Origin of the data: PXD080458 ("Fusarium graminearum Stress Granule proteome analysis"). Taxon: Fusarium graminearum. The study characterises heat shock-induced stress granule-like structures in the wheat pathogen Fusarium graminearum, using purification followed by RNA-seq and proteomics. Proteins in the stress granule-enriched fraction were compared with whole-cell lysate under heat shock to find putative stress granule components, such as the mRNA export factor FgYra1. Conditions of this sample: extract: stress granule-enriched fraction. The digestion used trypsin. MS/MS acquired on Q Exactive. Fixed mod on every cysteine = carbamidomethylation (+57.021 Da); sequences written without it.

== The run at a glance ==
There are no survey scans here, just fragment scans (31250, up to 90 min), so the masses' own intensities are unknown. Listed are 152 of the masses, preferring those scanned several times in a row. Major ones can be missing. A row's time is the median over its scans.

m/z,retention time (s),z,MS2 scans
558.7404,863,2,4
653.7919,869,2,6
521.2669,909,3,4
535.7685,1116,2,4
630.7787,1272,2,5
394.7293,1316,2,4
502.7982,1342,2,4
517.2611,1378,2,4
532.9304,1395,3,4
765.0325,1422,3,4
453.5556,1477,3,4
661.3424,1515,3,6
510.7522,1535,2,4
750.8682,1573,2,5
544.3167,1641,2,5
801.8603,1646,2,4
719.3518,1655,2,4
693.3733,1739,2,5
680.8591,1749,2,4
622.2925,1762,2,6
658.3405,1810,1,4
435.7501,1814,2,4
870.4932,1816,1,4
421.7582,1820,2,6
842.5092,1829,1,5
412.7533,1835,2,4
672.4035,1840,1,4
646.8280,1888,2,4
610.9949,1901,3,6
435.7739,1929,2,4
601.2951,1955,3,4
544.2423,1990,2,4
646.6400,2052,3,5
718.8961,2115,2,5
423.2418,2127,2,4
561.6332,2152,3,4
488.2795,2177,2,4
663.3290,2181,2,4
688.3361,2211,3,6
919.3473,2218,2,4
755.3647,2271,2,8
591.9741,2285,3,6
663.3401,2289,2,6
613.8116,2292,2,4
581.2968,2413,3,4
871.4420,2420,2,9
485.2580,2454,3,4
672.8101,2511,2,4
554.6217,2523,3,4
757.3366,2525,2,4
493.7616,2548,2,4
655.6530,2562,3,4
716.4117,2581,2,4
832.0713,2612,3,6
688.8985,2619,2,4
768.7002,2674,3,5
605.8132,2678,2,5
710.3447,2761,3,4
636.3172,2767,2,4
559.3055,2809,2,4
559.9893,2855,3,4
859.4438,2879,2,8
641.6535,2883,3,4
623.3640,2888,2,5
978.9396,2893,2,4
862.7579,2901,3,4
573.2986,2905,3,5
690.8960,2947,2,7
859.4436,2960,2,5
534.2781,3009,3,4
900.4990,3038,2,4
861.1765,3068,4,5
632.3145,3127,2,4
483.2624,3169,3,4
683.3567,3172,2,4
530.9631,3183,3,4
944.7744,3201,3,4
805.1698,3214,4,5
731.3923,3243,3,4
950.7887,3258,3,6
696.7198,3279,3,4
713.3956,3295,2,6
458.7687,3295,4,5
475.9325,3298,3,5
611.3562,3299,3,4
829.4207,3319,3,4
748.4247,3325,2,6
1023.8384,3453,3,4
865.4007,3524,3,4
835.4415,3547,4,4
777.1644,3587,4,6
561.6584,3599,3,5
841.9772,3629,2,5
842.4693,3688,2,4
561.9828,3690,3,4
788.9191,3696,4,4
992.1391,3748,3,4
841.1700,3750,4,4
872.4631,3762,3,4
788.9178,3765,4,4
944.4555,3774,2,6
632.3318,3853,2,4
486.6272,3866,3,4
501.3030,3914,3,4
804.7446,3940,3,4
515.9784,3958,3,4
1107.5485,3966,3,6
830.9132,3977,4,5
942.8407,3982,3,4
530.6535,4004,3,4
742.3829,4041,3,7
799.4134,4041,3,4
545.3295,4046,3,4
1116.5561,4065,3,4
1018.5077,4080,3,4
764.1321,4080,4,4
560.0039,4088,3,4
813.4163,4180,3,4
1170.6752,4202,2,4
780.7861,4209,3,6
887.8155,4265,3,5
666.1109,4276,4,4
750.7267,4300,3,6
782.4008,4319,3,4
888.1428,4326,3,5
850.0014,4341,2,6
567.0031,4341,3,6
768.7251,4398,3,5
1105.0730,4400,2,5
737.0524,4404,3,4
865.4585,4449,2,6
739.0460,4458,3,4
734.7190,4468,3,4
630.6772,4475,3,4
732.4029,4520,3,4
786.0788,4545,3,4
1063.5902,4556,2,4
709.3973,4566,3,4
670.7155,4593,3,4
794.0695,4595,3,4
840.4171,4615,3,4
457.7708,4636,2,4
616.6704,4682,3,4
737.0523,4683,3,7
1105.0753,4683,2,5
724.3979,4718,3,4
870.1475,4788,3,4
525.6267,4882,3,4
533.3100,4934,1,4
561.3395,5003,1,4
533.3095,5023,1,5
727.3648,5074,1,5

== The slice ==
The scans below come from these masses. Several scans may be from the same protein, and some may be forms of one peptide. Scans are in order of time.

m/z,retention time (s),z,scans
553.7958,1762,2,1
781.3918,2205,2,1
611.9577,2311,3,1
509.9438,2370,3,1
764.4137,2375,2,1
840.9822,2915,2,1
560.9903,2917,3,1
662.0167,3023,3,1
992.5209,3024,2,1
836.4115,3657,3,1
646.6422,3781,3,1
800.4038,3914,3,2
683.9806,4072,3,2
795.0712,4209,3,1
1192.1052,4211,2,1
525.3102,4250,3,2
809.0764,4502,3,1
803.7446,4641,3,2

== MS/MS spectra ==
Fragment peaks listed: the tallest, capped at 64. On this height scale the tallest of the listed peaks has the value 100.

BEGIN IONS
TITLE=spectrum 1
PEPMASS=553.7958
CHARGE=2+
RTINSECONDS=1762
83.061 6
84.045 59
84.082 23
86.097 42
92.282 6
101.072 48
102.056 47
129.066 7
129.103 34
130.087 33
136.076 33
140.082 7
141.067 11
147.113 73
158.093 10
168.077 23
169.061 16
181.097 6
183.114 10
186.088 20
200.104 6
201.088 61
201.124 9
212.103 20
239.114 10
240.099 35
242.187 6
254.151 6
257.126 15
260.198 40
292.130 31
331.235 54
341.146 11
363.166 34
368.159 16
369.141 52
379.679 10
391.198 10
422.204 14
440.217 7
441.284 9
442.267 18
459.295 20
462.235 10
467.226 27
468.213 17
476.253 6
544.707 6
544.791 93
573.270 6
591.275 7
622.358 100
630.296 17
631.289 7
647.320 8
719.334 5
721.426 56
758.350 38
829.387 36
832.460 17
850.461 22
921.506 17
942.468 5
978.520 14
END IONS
Ion assignments: {"147.11": "y1", "260.20": "y2", "331.24": "y3", "459.30": "y4", "622.36": "y5", "721.43": "y6", "921.51": "y8", "978.52": "y9", "186.09": "b2", "257.13": "b3", "129.10": "y1-H2O", "130.09": "y1-NH3", "242.19": "y2-H2O", "441.28": "y4-H2O", "442.27": "y4-NH3", "832.46": "y7-H2O", "168.08": "b2-H2O", "169.06": "b2-NH3", "239.11": "b3-H2O", "240.10": "b3-NH3", "368.16": "b4-H2O", "369.14": "b4-NH3", "467.23": "b5-H2O", "468.21": "b5-NH3", "630.30": "b6-H2O", "758.35": "b7-H2O", "829.39": "b8-H2O", "942.47": "b9-H2O", "101.07": "a1", "158.09": "a2", "544.79": "parent-H2O(2+)", "129.07": "internal GA", "200.10": "internal QA", "201.09": "internal AE", "292.13": "internal YQ", "363.17": "internal YQA", "391.20": "internal VYQ", "462.24": "internal VYQA", "476.25": "internal YQAL", "84.05": "imm. E-H2O", "84.08": "imm. K-NH3", "86.10": "imm. L/I", "102.06": "imm. E", "136.08": "imm. Y"}
Peptide call: QGAEVYQALK
Probability: 99%
Alternative assignments: none
Protein: Enolase (FUG_LOCUS580624, A0A2H3FXN8, Gibberella zeae)

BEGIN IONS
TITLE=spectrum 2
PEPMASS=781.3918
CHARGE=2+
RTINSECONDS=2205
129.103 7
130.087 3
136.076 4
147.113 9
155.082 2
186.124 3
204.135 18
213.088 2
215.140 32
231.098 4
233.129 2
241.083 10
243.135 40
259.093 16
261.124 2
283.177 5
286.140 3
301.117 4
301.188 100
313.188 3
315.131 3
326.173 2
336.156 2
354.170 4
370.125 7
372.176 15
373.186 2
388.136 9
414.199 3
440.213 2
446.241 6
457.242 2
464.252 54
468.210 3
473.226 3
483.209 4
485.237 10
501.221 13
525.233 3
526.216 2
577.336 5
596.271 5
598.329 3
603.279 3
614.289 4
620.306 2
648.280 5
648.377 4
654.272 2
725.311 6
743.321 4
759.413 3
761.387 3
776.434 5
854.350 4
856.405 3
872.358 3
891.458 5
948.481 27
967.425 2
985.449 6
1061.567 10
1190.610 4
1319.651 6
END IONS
Ion assignments: {"147.11": "y1", "204.14": "y2", "301.19": "y3", "464.25": "y4", "577.34": "y5", "648.38": "y6", "776.43": "y7", "891.46": "y8", "948.48": "y9", "1061.57": "y10", "1190.61": "y11", "1319.65": "y12", "243.14": "b2", "372.18": "b3", "501.22": "b4", "985.45": "b9", "129.10": "y1-H2O", "130.09": "y1-NH3", "186.12": "y2-H2O", "283.18": "y3-H2O", "446.24": "y4-H2O", "759.41": "y7-NH3", "354.17": "b3-H2O", "483.21": "b4-H2O", "215.14": "a2", "473.23": "a4", "155.08": "internal PG", "231.10": "internal EE-CO", "233.13": "internal YP-CO", "241.08": "internal EE-H2O", "259.09": "internal EE", "261.12": "internal YP", "286.14": "internal LGD", "301.12": "internal GDQ", "313.19": "internal QAI", "315.13": "internal DQA", "370.13": "internal EEE-H2O", "388.14": "internal EEE", "414.20": "internal LGDQ", "136.08": "imm. Y"}
Peptide call: IEEELGDQAIYPGK
Probability: 99%
Alternative assignments: none
Protein: Enolase (FUG_LOCUS580624, A0A2H3FXN8, Gibberella zeae)

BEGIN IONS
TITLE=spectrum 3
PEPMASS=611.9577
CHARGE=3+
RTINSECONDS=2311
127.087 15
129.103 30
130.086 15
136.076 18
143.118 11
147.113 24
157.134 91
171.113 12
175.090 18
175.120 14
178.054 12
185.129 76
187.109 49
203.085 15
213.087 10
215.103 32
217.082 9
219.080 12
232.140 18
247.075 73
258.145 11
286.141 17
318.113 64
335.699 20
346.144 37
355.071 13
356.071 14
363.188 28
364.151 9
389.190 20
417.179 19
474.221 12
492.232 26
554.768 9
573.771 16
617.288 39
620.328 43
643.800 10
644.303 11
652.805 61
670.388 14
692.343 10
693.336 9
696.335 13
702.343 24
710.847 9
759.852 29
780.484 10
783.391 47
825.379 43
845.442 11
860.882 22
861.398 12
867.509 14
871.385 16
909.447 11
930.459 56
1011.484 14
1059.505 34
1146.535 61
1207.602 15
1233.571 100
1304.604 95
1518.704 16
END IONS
Ion assignments: {"147.11": "y1", "363.19": "y3", "492.23": "y4", "620.33": "y5", "783.39": "y6", "930.46": "y7", "1059.51": "y8", "1146.54": "y9", "573.77": "y9(2+)", "1233.57": "y10", "617.29": "y10(2+)", "1304.60": "y11", "652.81": "y11(2+)", "702.34": "y12(2+)", "1518.70": "y13", "759.85": "y13(2+)", "825.38": "y14(2+)", "185.13": "b2", "129.10": "y1-H2O", "130.09": "y1-NH3", "258.15": "y2-H2O", "474.22": "y4-H2O", "643.80": "y11-H2O(2+)", "693.34": "y12-H2O(2+)", "157.13": "a2", "143.12": "internal VA-CO", "171.11": "internal VA", "175.09": "internal AM-CO", "187.11": "internal DV-CO", "203.09": "internal AM", "215.10": "internal DV", "217.08": "internal SE", "219.08": "internal MD-CO", "247.08": "internal MD", "286.14": "internal DVA", "318.11": "internal AMD", "346.14": "internal MDV", "364.15": "internal SEF", "417.18": "internal AMDV", "136.08": "imm. Y", "644.30": "y11-H2O(2+) iso1"}
Peptide call: IAMDVASSEFYKESEK
Probability: 99%
Alternative assignments: none
Protein: Enolase (FUG_LOCUS580624, A0A2H3FXN8, Gibberella zeae)

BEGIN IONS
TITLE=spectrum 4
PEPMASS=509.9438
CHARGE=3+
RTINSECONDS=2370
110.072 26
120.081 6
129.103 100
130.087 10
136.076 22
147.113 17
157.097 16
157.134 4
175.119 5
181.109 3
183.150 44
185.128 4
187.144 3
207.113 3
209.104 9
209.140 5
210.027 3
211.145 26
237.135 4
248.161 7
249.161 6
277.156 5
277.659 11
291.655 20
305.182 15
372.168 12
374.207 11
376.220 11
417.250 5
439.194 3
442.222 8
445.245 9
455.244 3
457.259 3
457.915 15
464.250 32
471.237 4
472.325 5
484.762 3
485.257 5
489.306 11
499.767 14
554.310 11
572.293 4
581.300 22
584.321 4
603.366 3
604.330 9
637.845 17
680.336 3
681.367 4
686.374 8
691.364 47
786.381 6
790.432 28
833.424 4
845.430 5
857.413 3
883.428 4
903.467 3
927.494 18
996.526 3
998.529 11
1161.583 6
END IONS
Ion assignments: {"147.11": "y1", "248.16": "y2", "305.18": "y3", "376.22": "y4", "489.31": "y5", "604.33": "y6", "691.36": "y7", "790.43": "y8", "927.49": "y9", "464.25": "y9(2+)", "998.53": "y10", "499.77": "y10(2+)", "1161.58": "y11", "581.30": "y11(2+)", "637.85": "y12(2+)", "686.37": "y13(2+)", "457.92": "y13(3+)", "157.10": "b2", "130.09": "y1-NH3", "455.24": "y9-H2O(2+)", "572.29": "y11-H2O(2+)", "129.10": "a2", "157.13": "internal LA-CO", "181.11": "internal AH-CO", "183.15": "internal PL-CO", "185.13": "internal LA", "209.10": "internal AH", "209.14": "internal HV-CO", "211.15": "internal PL", "237.14": "internal HV", "249.16": "internal LY-CO", "277.16": "internal LY", "372.17": "internal YAH", "374.21": "internal PLY", "439.19": "internal HVSD", "445.25": "internal PLYA", "471.24": "internal YAHV", "110.07": "imm. H", "136.08": "imm. Y"}
Peptide call: GVPLYAHVSDLAGTK
Probability: 99%
Alternative assignments: none
Protein: Enolase (FUG_LOCUS580624, A0A2H3FXN8, Gibberella zeae)

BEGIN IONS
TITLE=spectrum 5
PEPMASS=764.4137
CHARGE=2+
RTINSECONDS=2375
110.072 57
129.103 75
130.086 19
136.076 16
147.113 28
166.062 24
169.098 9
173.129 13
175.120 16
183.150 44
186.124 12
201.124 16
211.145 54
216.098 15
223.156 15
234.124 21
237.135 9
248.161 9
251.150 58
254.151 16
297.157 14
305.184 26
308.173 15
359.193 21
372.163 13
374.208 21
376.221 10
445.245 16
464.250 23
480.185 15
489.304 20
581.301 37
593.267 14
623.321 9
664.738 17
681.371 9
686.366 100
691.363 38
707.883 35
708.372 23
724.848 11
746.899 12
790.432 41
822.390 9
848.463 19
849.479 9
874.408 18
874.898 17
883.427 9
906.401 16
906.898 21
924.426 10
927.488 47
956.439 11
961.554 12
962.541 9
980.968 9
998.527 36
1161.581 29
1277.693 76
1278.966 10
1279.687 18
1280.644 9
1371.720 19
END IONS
The same neutral mass as scan 4, in a different charge state and at about the same time. Recurring here: that scan's y7, y8, y9, y9(2+), y10, y11, y11(2+) and y13(2+).
Ion assignments: {"147.11": "y1", "248.16": "y2", "305.18": "y3", "376.22": "y4", "489.30": "y5", "691.36": "y7", "790.43": "y8", "927.49": "y9", "464.25": "y9(2+)", "998.53": "y10", "1161.58": "y11", "581.30": "y11(2+)", "1371.72": "y13", "686.37": "y13(2+)", "254.15": "b3", "1280.64": "b13", "130.09": "y1-NH3", "359.19": "y4-NH3", "129.10": "a2", "183.15": "internal PL-CO", "211.15": "internal PL", "237.14": "internal HV", "308.17": "internal AHV", "374.21": "internal PLY", "445.25": "internal PLYA", "681.37": "internal PLYAHV", "110.07": "imm. H", "136.08": "imm. Y"}
Peptide call: GVPLYAHVSDLAGTK
Probability: 99%
Alternative assignments: none
Protein: Enolase (FUG_LOCUS580624, A0A2H3FXN8, Gibberella zeae)

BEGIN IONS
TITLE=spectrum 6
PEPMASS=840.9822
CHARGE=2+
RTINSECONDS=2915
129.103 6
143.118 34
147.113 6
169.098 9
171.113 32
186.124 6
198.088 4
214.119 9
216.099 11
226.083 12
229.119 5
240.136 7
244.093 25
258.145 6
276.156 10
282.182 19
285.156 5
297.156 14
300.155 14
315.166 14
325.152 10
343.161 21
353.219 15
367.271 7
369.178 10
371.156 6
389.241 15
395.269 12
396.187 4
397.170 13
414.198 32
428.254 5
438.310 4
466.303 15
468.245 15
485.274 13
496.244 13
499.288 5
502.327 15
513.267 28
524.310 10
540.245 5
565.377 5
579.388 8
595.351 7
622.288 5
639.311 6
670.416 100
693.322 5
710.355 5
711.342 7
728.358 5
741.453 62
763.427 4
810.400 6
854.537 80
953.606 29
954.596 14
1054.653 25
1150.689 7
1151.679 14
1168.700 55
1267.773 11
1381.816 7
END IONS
Ion assignments: {"147.11": "y1", "276.16": "y2", "389.24": "y3", "502.33": "y4", "670.42": "y6", "741.45": "y7", "854.54": "y8", "953.61": "y9", "1054.65": "y10", "1168.70": "y11", "1267.77": "y12", "1381.82": "y13", "171.11": "b2", "300.16": "b3", "414.20": "b4", "513.27": "b5", "728.36": "b7", "129.10": "y1-H2O", "258.15": "y2-H2O", "1150.69": "y11-H2O", "1151.68": "y11-NH3", "396.19": "b4-H2O", "397.17": "b4-NH3", "496.24": "b5-NH3", "710.36": "b7-H2O", "810.40": "b8-NH3", "143.12": "a2", "485.27": "a5", "169.10": "internal AP", "186.12": "internal NV-CO", "198.09": "internal NT-H2O", "214.12": "internal NV", "216.10": "internal NT", "226.08": "internal EN-H2O", "229.12": "internal VE", "240.14": "internal APA", "244.09": "internal EN", "282.18": "internal IAP", "297.16": "internal VNT-H2O", "315.17": "internal VNT", "325.15": "internal VEN-H2O", "343.16": "internal VEN", "353.22": "internal IAPA", "395.27": "internal PALI", "428.25": "internal NTVI", "524.31": "internal PALIE"}
Peptide call: AVENVNTVIAPALIEK
Probability: 99%
Alternative assignments: none
Protein: Enolase (FUG_LOCUS580624, A0A2H3FXN8, Gibberella zeae)

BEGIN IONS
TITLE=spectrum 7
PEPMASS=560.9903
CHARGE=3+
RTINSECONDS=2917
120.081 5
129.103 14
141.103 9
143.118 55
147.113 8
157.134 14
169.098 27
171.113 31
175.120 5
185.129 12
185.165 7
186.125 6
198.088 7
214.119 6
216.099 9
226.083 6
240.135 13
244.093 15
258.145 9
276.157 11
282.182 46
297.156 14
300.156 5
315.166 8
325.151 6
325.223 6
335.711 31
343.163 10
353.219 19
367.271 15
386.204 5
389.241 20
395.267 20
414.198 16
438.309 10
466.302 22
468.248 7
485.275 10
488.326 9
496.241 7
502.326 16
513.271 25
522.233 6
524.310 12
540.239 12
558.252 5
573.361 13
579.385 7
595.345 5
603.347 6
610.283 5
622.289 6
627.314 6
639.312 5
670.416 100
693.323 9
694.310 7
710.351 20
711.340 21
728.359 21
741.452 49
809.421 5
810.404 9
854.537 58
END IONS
Same neutral mass as scan 6, in a different charge state and at about the same time. Shared peaks include scan 6's b7, y1, y2, y3, y4, y6, y7 and y8.
Ion assignments: {"147.11": "y1", "276.16": "y2", "389.24": "y3", "502.33": "y4", "573.36": "y5", "670.42": "y6", "335.71": "y6(2+)", "741.45": "y7", "854.54": "y8", "171.11": "b2", "300.16": "b3", "414.20": "b4", "513.27": "b5", "627.31": "b6", "728.36": "b7", "129.10": "y1-H2O", "258.15": "y2-H2O", "496.24": "b5-NH3", "610.28": "b6-NH3", "710.35": "b7-H2O", "711.34": "b7-NH3", "809.42": "b8-H2O", "810.40": "b8-NH3", "143.12": "a2", "386.20": "a4", "485.28": "a5", "141.10": "internal AP-CO", "157.13": "internal IA-CO", "169.10": "internal AP", "185.13": "internal IA", "186.13": "internal NV-CO", "198.09": "internal NT-H2O", "214.12": "internal NV", "216.10": "internal NT", "226.08": "internal EN-H2O", "240.14": "internal APA", "244.09": "internal EN", "282.18": "internal IAP", "297.16": "internal VNT-H2O", "315.17": "internal VNT", "325.15": "internal VEN-H2O", "343.16": "internal VEN", "353.22": "internal IAPA", "395.27": "internal PALI", "524.31": "internal PALIE"}
Peptide call: AVENVNTVIAPALIEK
Probability: 99%
Alternative assignments: none
Protein: Enolase (FUG_LOCUS580624, A0A2H3FXN8, Gibberella zeae)

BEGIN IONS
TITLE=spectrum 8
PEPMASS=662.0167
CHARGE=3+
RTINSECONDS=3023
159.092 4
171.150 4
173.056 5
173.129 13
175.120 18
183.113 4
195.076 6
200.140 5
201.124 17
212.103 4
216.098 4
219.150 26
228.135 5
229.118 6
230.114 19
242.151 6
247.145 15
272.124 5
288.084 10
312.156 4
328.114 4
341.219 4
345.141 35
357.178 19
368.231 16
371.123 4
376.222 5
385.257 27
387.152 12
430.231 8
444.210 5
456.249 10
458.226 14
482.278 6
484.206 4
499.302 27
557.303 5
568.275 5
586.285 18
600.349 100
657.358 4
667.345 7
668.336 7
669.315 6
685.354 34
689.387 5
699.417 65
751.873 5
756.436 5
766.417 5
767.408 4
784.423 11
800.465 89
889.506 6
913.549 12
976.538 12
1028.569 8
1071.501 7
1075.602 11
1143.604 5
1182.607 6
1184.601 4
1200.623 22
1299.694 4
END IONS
Ion assignments: {"175.12": "y1", "385.26": "y3", "499.30": "y4", "600.35": "y5", "699.42": "y6", "800.47": "y7", "913.55": "y8", "1028.57": "y9", "1143.60": "y10", "1200.62": "y11", "1299.69": "y12", "230.11": "b2", "345.14": "b3", "458.23": "b4", "586.29": "b5", "685.35": "b6", "784.42": "b7", "1071.50": "b10", "368.23": "y3-NH3", "482.28": "y4-NH3", "1182.61": "y11-H2O", "212.10": "b2-H2O", "328.11": "b3-NH3", "568.28": "b5-H2O", "667.35": "b6-H2O", "766.42": "b7-H2O", "430.23": "a4", "657.36": "a6", "173.06": "internal GD", "173.13": "internal TV-CO", "183.11": "internal TV-H2O", "200.14": "internal QV-CO", "201.12": "internal TV", "216.10": "internal TN", "228.14": "internal QV", "229.12": "internal DI", "242.15": "internal IQ", "272.12": "internal VGD", "288.08": "internal GDD", "341.22": "internal IQV", "357.18": "internal QDI", "387.15": "internal VGDD", "456.25": "internal DIQV"}
Peptide call: TQDIQVVGDDLTVTNPLR
Probability: 99%
Alternative assignments: none
Protein: Enolase (FUG_LOCUS580624, A0A2H3FXN8, Gibberella zeae)

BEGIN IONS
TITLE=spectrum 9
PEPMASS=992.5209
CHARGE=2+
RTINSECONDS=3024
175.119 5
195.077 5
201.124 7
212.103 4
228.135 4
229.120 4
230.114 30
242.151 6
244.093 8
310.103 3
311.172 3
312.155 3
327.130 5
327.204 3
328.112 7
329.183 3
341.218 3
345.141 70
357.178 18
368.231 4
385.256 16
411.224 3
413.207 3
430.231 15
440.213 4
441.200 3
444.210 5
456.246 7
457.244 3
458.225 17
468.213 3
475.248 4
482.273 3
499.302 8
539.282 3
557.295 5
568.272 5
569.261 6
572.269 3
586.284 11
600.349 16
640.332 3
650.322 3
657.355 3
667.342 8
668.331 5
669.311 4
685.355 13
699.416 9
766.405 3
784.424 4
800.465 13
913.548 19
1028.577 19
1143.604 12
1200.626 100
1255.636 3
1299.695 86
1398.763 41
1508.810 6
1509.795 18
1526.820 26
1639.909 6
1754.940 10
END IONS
The same neutral mass as scan 8, at another charge and at about the same time. Shared peaks include scan 8's y5, y6, y7, y8, y9, y10, y11 and y12.
Ion assignments: {"175.12": "y1", "385.26": "y3", "499.30": "y4", "600.35": "y5", "699.42": "y6", "800.47": "y7", "913.55": "y8", "1028.58": "y9", "1143.60": "y10", "1200.63": "y11", "1299.70": "y12", "1398.76": "y13", "1526.82": "y14", "1639.91": "y15", "1754.94": "y16", "230.11": "b2", "345.14": "b3", "458.23": "b4", "586.28": "b5", "685.36": "b6", "784.42": "b7", "368.23": "y3-NH3", "482.27": "y4-NH3", "1508.81": "y14-H2O", "1509.80": "y14-NH3", "212.10": "b2-H2O", "327.13": "b3-H2O", "328.11": "b3-NH3", "440.21": "b4-H2O", "441.20": "b4-NH3", "568.27": "b5-H2O", "569.26": "b5-NH3", "667.34": "b6-H2O", "668.33": "b6-NH3", "766.41": "b7-H2O", "430.23": "a4", "657.36": "a6", "201.12": "internal TV", "228.14": "internal QV", "229.12": "internal DI", "242.15": "internal IQ", "244.09": "internal QD", "327.20": "internal QVV", "341.22": "internal IQV", "357.18": "internal QDI", "456.25": "internal DIQV"}
Peptide call: TQDIQVVGDDLTVTNPLR
Probability: 99%
Alternative assignments: none
Protein: Enolase (FUG_LOCUS580624, A0A2H3FXN8, Gibberella zeae)

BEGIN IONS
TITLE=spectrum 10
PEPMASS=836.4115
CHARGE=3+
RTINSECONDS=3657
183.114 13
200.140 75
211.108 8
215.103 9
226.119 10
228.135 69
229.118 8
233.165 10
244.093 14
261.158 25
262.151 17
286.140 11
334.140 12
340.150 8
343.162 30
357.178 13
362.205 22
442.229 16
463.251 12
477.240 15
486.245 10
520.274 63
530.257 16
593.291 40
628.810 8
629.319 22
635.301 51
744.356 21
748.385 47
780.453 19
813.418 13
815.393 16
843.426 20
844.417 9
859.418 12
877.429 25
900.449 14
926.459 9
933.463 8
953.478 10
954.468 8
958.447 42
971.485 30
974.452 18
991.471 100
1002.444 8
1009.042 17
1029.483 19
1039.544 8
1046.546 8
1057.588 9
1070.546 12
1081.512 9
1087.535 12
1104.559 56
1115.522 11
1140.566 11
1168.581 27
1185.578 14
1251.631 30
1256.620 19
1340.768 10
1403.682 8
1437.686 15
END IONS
Ion assignments: {"261.16": "y2", "362.21": "y3", "463.25": "y4", "520.27": "y5", "635.30": "y6", "748.39": "y7", "877.43": "y8", "991.47": "y9", "1104.56": "y10", "1251.63": "y11", "1437.69": "y13", "1140.57": "y21(2+)", "228.14": "b2", "343.16": "b3", "442.23": "b4", "813.42": "b7", "900.45": "b8", "971.49": "b9", "486.25": "b9(2+)", "1070.55": "b10", "1185.58": "b11", "593.29": "b11(2+)", "1256.62": "b12", "628.81": "b12(2+)", "1403.68": "b13", "859.42": "y8-H2O", "974.45": "y9-NH3", "1087.54": "y10-NH3", "211.11": "b2-NH3", "953.48": "b9-H2O", "954.47": "b9-NH3", "477.24": "b9-H2O(2+)", "1115.52": "b21-NH3(2+)", "200.14": "a2", "215.10": "internal DV", "229.12": "internal LD", "244.09": "internal DQ", "286.14": "internal AVD", "334.14": "internal DAF", "357.18": "internal LNE"}
Peptide call: NLDVKDQSAVDAFLNELDGTTNK
Probability: 99%
Alternative assignments: none
Protein: Enolase (FUG_LOCUS580624, A0A2H3FXN8, Gibberella zeae)

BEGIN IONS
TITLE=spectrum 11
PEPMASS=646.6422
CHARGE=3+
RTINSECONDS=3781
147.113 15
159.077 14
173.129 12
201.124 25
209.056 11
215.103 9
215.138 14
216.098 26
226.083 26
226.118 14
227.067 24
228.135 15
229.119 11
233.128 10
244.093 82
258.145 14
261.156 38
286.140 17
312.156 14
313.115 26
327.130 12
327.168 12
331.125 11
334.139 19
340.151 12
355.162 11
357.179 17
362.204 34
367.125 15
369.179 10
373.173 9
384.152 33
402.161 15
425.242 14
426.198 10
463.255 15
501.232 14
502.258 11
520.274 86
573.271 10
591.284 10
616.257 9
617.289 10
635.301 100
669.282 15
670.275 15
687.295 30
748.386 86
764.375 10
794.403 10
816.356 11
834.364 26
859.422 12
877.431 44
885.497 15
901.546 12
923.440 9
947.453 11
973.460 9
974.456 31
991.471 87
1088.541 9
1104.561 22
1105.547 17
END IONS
Against scan 10, the neutral mass is about 569.31 Da lighter. Shared peaks include that scan's y3, y4, y5, y6, y7, y8, y9 and y10. Moved by the same mass: scan 10's b10 to 501.23 (b5 here), b11 to 616.26 (b6 here), b12 to 687.30 (b7 here), b13 to 834.36 (b8 here).
Ion assignments: {"147.11": "y1", "261.16": "y2", "362.20": "y3", "463.26": "y4", "520.27": "y5", "635.30": "y6", "748.39": "y7", "877.43": "y8", "991.47": "y9", "1104.56": "y10", "244.09": "b2", "331.13": "b3", "402.16": "b4", "501.23": "b5", "616.26": "b6", "687.30": "b7", "834.36": "b8", "947.45": "b9", "502.26": "y5-H2O", "617.29": "y6-H2O", "859.42": "y8-H2O", "973.46": "y9-H2O", "226.08": "b2-H2O", "227.07": "b2-NH3", "313.12": "b3-H2O", "384.15": "b4-H2O", "669.28": "b7-H2O", "670.28": "b7-NH3", "816.36": "b8-H2O", "216.10": "a2", "159.08": "internal SA", "201.12": "internal LD-CO", "215.10": "internal VD", "228.14": "internal LN", "229.12": "internal LD", "258.15": "internal SAV", "286.14": "internal AVD", "334.14": "internal DAF", "357.18": "internal LNE", "373.17": "internal SAVD"}
Peptide call: DQSAVDAFLNELDGTTNK
Probability: 99%
Alternative assignments: none
Protein: Enolase (FUG_LOCUS580624, A0A2H3FXN8, Gibberella zeae)

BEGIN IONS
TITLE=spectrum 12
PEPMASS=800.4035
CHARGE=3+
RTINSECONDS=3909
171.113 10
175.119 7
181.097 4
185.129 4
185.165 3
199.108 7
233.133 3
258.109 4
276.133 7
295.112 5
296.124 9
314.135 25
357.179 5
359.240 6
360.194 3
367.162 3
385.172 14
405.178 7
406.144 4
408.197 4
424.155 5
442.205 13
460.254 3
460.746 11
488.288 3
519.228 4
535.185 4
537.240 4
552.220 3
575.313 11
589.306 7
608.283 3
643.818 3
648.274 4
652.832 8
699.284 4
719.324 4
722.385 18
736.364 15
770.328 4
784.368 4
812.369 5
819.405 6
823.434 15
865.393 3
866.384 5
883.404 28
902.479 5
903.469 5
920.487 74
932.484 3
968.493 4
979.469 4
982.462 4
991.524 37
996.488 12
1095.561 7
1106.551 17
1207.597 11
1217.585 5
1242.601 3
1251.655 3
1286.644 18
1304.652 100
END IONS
Ion assignments: {"175.12": "y1", "359.24": "y3", "488.29": "y4", "575.31": "y5", "722.39": "y6", "823.43": "y7", "920.49": "y8", "460.75": "y8(2+)", "991.52": "y9", "1106.55": "y10", "1207.60": "y11", "1304.65": "y12", "652.83": "y12(2+)", "185.13": "b2", "460.25": "b4", "589.31": "b5", "736.36": "b6", "883.40": "b7", "996.49": "b8", "1095.56": "b9", "902.48": "y8-H2O", "1286.64": "y12-H2O", "643.82": "y12-H2O(2+)", "819.41": "b7-CH4SO", "865.39": "b7-H2O", "866.38": "b7-NH3", "932.48": "b8-CH4SO", "979.47": "b8-NH3", "968.49": "a8", "171.11": "internal PT-CO", "181.10": "internal PT-H2O", "199.11": "internal PT", "258.11": "internal QE", "276.13": "internal FQ", "295.11": "internal FM(ox)", "296.12": "internal PTD-H2O", "314.14": "internal PTD", "360.19": "internal M(ox)IV", "385.17": "internal PTDA", "405.18": "internal FQE", "406.14": "internal EFM(ox)-H2O", "408.20": "internal FM(ox)I", "424.16": "internal EFM(ox)", "537.24": "internal EFM(ox)I"}
Peptide call: LAFQEFM(ox)IVPTDAPTFSEALR
Probability: 99%
Alternative assignments: none
Protein: Enolase (FUG_LOCUS580624, A0A2H3FXN8, Gibberella zeae)

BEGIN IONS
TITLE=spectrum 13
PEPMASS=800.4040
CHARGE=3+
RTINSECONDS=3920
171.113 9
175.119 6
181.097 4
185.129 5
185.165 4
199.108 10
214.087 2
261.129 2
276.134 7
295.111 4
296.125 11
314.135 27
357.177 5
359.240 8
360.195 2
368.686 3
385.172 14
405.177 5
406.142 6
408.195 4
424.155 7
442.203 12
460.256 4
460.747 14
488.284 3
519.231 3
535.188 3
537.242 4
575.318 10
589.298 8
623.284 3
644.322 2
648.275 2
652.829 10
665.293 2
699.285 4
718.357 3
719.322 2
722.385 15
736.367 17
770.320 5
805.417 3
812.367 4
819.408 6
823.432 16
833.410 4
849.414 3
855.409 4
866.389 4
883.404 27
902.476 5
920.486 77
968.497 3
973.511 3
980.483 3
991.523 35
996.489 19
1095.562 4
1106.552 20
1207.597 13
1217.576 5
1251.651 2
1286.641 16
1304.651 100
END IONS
The same precursor as scan 12 and at about the same time. The peaks in common include scan 12's y7, y8, y8(2+), y9, y10, y11, y12 and y12(2+).
Ion assignments: {"175.12": "y1", "359.24": "y3", "488.28": "y4", "575.32": "y5", "722.39": "y6", "823.43": "y7", "920.49": "y8", "460.75": "y8(2+)", "991.52": "y9", "1106.55": "y10", "1207.60": "y11", "1304.65": "y12", "652.83": "y12(2+)", "185.13": "b2", "460.26": "b4", "589.30": "b5", "736.37": "b6", "883.40": "b7", "996.49": "b8", "1095.56": "b9", "805.42": "y7-H2O", "902.48": "y8-H2O", "973.51": "y9-H2O", "1286.64": "y12-H2O", "644.32": "y12-NH3(2+)", "718.36": "b6-H2O", "819.41": "b7-CH4SO", "855.41": "a7", "968.50": "a8", "171.11": "internal PT-CO", "181.10": "internal PT-H2O", "199.11": "internal PT", "261.13": "internal M(ox)I", "276.13": "internal FQ", "295.11": "internal FM(ox)", "296.13": "internal PTD-H2O", "314.14": "internal PTD", "360.20": "internal M(ox)IV", "385.17": "internal PTDA", "405.18": "internal FQE", "406.14": "internal EFM(ox)-H2O", "408.20": "internal FM(ox)I", "424.16": "internal EFM(ox)", "537.24": "internal EFM(ox)I"}
Peptide call: LAFQEFM(ox)IVPTDAPTFSEALR
Probability: 99%
Alternative assignments: none
Protein: Enolase (FUG_LOCUS580624, A0A2H3FXN8, Gibberella zeae)

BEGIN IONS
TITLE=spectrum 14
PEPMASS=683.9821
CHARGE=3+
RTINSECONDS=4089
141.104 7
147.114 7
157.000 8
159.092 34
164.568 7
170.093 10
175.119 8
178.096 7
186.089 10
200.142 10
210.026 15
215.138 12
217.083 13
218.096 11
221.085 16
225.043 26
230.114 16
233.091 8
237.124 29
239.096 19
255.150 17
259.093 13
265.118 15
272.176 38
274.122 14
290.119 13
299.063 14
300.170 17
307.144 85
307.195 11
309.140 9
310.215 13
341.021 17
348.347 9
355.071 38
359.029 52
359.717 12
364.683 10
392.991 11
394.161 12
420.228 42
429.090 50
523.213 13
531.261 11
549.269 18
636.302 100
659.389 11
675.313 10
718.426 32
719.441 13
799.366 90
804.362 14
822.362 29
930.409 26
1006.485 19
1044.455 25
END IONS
Ion assignments: {"147.11": "y1", "307.14": "y2", "420.23": "y3", "549.27": "y4", "636.30": "y5", "799.37": "y6", "930.41": "y7", "1044.46": "y8", "300.17": "b2", "822.36": "b6", "1006.49": "b8", "290.12": "y2-NH3", "531.26": "y4-H2O", "675.31": "b5-H2O", "804.36": "b6-H2O", "272.18": "a2", "186.09": "internal AN", "215.14": "internal IT", "217.08": "internal SE", "237.12": "internal TY-CO", "259.09": "internal EE", "265.12": "internal TY", "274.12": "internal LC", "394.16": "internal TYE", "159.09": "imm. W"}
Peptide call: WITYEELANMYSELCK
Probability: 99%
Alternative assignments: none
Protein: Enolase (FUG_LOCUS580624, A0A2H3FXN8, Gibberella zeae)

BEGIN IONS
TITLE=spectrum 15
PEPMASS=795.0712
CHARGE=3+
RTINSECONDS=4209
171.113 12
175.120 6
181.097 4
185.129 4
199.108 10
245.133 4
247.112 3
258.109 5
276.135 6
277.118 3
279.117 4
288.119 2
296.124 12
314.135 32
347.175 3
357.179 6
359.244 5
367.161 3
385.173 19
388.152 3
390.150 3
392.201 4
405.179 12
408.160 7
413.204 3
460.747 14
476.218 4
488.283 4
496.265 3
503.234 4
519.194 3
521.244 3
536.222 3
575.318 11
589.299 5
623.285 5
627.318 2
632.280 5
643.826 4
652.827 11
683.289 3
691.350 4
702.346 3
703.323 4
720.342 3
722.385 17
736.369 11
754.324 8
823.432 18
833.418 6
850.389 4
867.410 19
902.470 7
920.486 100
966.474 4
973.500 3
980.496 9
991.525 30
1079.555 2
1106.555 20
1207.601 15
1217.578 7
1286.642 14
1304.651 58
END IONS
Against scan 12, the neutral mass is about 16.00 Da lighter. The peaks in common include scan 12's y7, y8, y8(2+), y9, y10, y11, y12 and y12(2+). Moved by the same mass: that scan's b7 to 867.41, b8 to 980.50, b9 to 1079.56.
Ion assignments: {"175.12": "y1", "359.24": "y3", "488.28": "y4", "575.32": "y5", "722.39": "y6", "823.43": "y7", "920.49": "y8", "460.75": "y8(2+)", "991.53": "y9", "496.27": "y9(2+)", "1106.56": "y10", "1207.60": "y11", "1304.65": "y12", "652.83": "y12(2+)", "185.13": "b2", "589.30": "b5", "736.37": "b6", "867.41": "b7", "980.50": "b8", "1079.56": "b9", "902.47": "y8-H2O", "1286.64": "y12-H2O", "643.83": "y12-H2O(2+)", "850.39": "b7-NH3", "171.11": "internal PT-CO", "181.10": "internal PT-H2O", "199.11": "internal PT", "245.13": "internal MI", "258.11": "internal QE", "276.14": "internal FQ", "277.12": "internal EF", "279.12": "internal FM", "288.12": "internal TDA", "296.12": "internal PTD-H2O", "314.14": "internal PTD", "347.18": "internal AFQ", "385.17": "internal PTDA", "390.15": "internal EFM-H2O", "392.20": "internal FMI", "405.18": "internal FQE", "408.16": "internal EFM", "413.20": "internal VPTD", "476.22": "internal AFQE", "521.24": "internal EFMI", "536.22": "internal QEFM"}
Peptide call: LAFQEFMIVPTDAPTFSEALR
Probability: 99%
Alternative assignments: none
Protein: Enolase (FUG_LOCUS580624, A0A2H3FXN8, Gibberella zeae)

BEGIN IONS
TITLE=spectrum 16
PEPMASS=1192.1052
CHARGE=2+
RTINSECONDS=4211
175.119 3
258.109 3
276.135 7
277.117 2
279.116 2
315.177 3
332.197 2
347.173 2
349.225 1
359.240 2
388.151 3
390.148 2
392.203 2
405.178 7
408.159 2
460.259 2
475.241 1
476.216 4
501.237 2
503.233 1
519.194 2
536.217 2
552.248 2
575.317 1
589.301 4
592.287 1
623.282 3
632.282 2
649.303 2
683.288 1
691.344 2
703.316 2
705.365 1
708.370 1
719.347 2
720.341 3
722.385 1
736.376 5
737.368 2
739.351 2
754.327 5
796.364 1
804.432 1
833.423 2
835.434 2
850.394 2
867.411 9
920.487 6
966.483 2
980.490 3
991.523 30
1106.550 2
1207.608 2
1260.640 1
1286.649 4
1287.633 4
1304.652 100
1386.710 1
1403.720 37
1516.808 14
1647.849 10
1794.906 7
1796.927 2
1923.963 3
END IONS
The same neutral mass as scan 15, at another charge and at about the same time. Shared peaks include scan 15's y3, y5, y6, y8, y9, y10, y11 and y12.
Ion assignments: {"175.12": "y1", "359.24": "y3", "575.32": "y5", "722.39": "y6", "920.49": "y8", "991.52": "y9", "1106.55": "y10", "1207.61": "y11", "1304.65": "y12", "1403.72": "y13", "1516.81": "y14", "1647.85": "y15", "1794.91": "y16", "1923.96": "y17", "332.20": "b3", "460.26": "b4", "589.30": "b5", "736.38": "b6", "867.41": "b7", "980.49": "b8", "705.37": "y6-NH3", "1286.65": "y12-H2O", "1287.63": "y12-NH3", "1386.71": "y13-NH3", "719.35": "b6-NH3", "1260.64": "b11-NH3", "708.37": "a6", "258.11": "internal QE", "276.14": "internal FQ", "277.12": "internal EF", "279.12": "internal FM", "347.17": "internal AFQ", "390.15": "internal EFM-H2O", "392.20": "internal FMI", "405.18": "internal FQE", "408.16": "internal EFM", "476.22": "internal AFQE", "536.22": "internal QEFM", "552.25": "internal FQEF"}
Peptide call: LAFQEFMIVPTDAPTFSEALR
Probability: 99%
Alternative assignments: none
Protein: Enolase (FUG_LOCUS580624, A0A2H3FXN8, Gibberella zeae)

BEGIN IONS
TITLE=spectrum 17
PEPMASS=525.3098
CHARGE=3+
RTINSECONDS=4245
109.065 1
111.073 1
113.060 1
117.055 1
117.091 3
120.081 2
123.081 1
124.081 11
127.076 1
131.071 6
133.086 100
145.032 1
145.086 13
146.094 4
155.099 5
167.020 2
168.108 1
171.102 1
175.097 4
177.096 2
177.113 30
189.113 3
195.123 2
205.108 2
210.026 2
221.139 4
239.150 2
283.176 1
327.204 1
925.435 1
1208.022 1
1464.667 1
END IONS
Ion assignments: nothing assigned
Peptide call: no confident match

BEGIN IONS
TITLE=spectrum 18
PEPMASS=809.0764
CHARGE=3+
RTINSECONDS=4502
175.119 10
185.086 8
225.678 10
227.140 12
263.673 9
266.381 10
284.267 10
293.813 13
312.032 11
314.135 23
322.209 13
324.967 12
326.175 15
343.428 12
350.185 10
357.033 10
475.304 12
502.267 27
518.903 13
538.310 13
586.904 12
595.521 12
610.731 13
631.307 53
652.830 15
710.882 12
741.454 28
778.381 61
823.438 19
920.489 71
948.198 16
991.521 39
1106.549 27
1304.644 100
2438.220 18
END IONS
Compared with scan 16, this peptide measures about 42.01 Da heavier. The peaks in common include that scan's y1, y8, y9, y10 and y12. Shifted by that mass: scan 16's b4 to 502.27, b5 to 631.31, b6 to 778.38.
Ion assignments: {"175.12": "y1", "823.44": "y7", "920.49": "y8", "991.52": "y9", "1106.55": "y10", "1304.64": "y12", "652.83": "y12(2+)", "227.14": "b2", "502.27": "b4", "631.31": "b5", "778.38": "b6", "314.14": "internal PTD"}
Peptide call: (ac)-LAFQEFMIVPTDAPTFSEALR
Probability: 90%
Alternative assignments: none
Protein: Enolase (FUG_LOCUS580624, A0A2H3FXN8, Gibberella zeae)

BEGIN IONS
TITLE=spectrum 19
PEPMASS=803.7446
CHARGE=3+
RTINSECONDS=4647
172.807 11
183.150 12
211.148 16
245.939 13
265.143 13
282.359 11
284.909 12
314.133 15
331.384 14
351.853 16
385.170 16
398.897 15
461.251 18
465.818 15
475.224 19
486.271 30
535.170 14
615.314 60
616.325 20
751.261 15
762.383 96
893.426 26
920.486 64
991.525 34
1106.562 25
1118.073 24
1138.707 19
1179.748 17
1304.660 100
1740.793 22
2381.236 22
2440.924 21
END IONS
Ion assignments: {"920.49": "y8", "991.53": "y9", "1106.56": "y10", "1304.66": "y12", "211.15": "b2", "486.27": "b4", "615.31": "b5", "762.38": "b6", "893.43": "b7", "183.15": "a2", "314.13": "internal PTD", "385.17": "internal PTDA"}
Peptide call: (+26)-LAFQEFMIVPTDAPTFSEALR
Probability: 40%
Alternative assignments: another sequence or form [60%]
Protein: Enolase (FUG_LOCUS580624, A0A2H3FXN8, Gibberella zeae), if the peptide is right

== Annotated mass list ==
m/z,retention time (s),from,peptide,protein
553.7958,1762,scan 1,QGAEVYQALK,Enolase (A0A2H3FXN8)
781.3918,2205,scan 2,IEEELGDQAIYPGK,Enolase (A0A2H3FXN8)
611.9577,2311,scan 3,IAMDVASSEFYKESEK,Enolase (A0A2H3FXN8)
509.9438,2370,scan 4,GVPLYAHVSDLAGTK,Enolase (A0A2H3FXN8)
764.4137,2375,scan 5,GVPLYAHVSDLAGTK,Enolase (A0A2H3FXN8)
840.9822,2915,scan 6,AVENVNTVIAPALIEK,Enolase (A0A2H3FXN8)
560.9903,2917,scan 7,AVENVNTVIAPALIEK,Enolase (A0A2H3FXN8)
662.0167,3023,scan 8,TQDIQVVGDDLTVTNPLR,Enolase (A0A2H3FXN8)
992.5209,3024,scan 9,TQDIQVVGDDLTVTNPLR,Enolase (A0A2H3FXN8)
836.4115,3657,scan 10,NLDVKDQSAVDAFLNELDGTTNK,Enolase (A0A2H3FXN8)
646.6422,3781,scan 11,DQSAVDAFLNELDGTTNK,Enolase (A0A2H3FXN8)
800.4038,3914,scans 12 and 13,LAFQEFM(ox)IVPTDAPTFSEALR,Enolase (A0A2H3FXN8)
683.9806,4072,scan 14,WITYEELANMYSELCK,Enolase (A0A2H3FXN8)
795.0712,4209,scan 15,LAFQEFMIVPTDAPTFSEALR,Enolase (A0A2H3FXN8)
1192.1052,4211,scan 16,LAFQEFMIVPTDAPTFSEALR,Enolase (A0A2H3FXN8)
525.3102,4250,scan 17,no label,-
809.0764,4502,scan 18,(ac)-LAFQEFMIVPTDAPTFSEALR,Enolase (A0A2H3FXN8)
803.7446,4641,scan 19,(+26)-LAFQEFMIVPTDAPTFSEALR (only a guess),"Enolase (A0A2H3FXN8), if the peptide is right"

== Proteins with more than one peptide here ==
- Scans 1, 2, 3, 4, 5, 6, 7, 8, 9, 10, 11, 12, 13, 14, 15, 16 and 18: 10 peptides of Enolase (FUG_LOCUS580624, A0A2H3FXN8, Gibberella zeae). These scans cover residues 65-103, 127-141, 164-194, 243-258, 274-289, 314-331 and 417-430 of its 438 residues. Scan 19 may belong here too.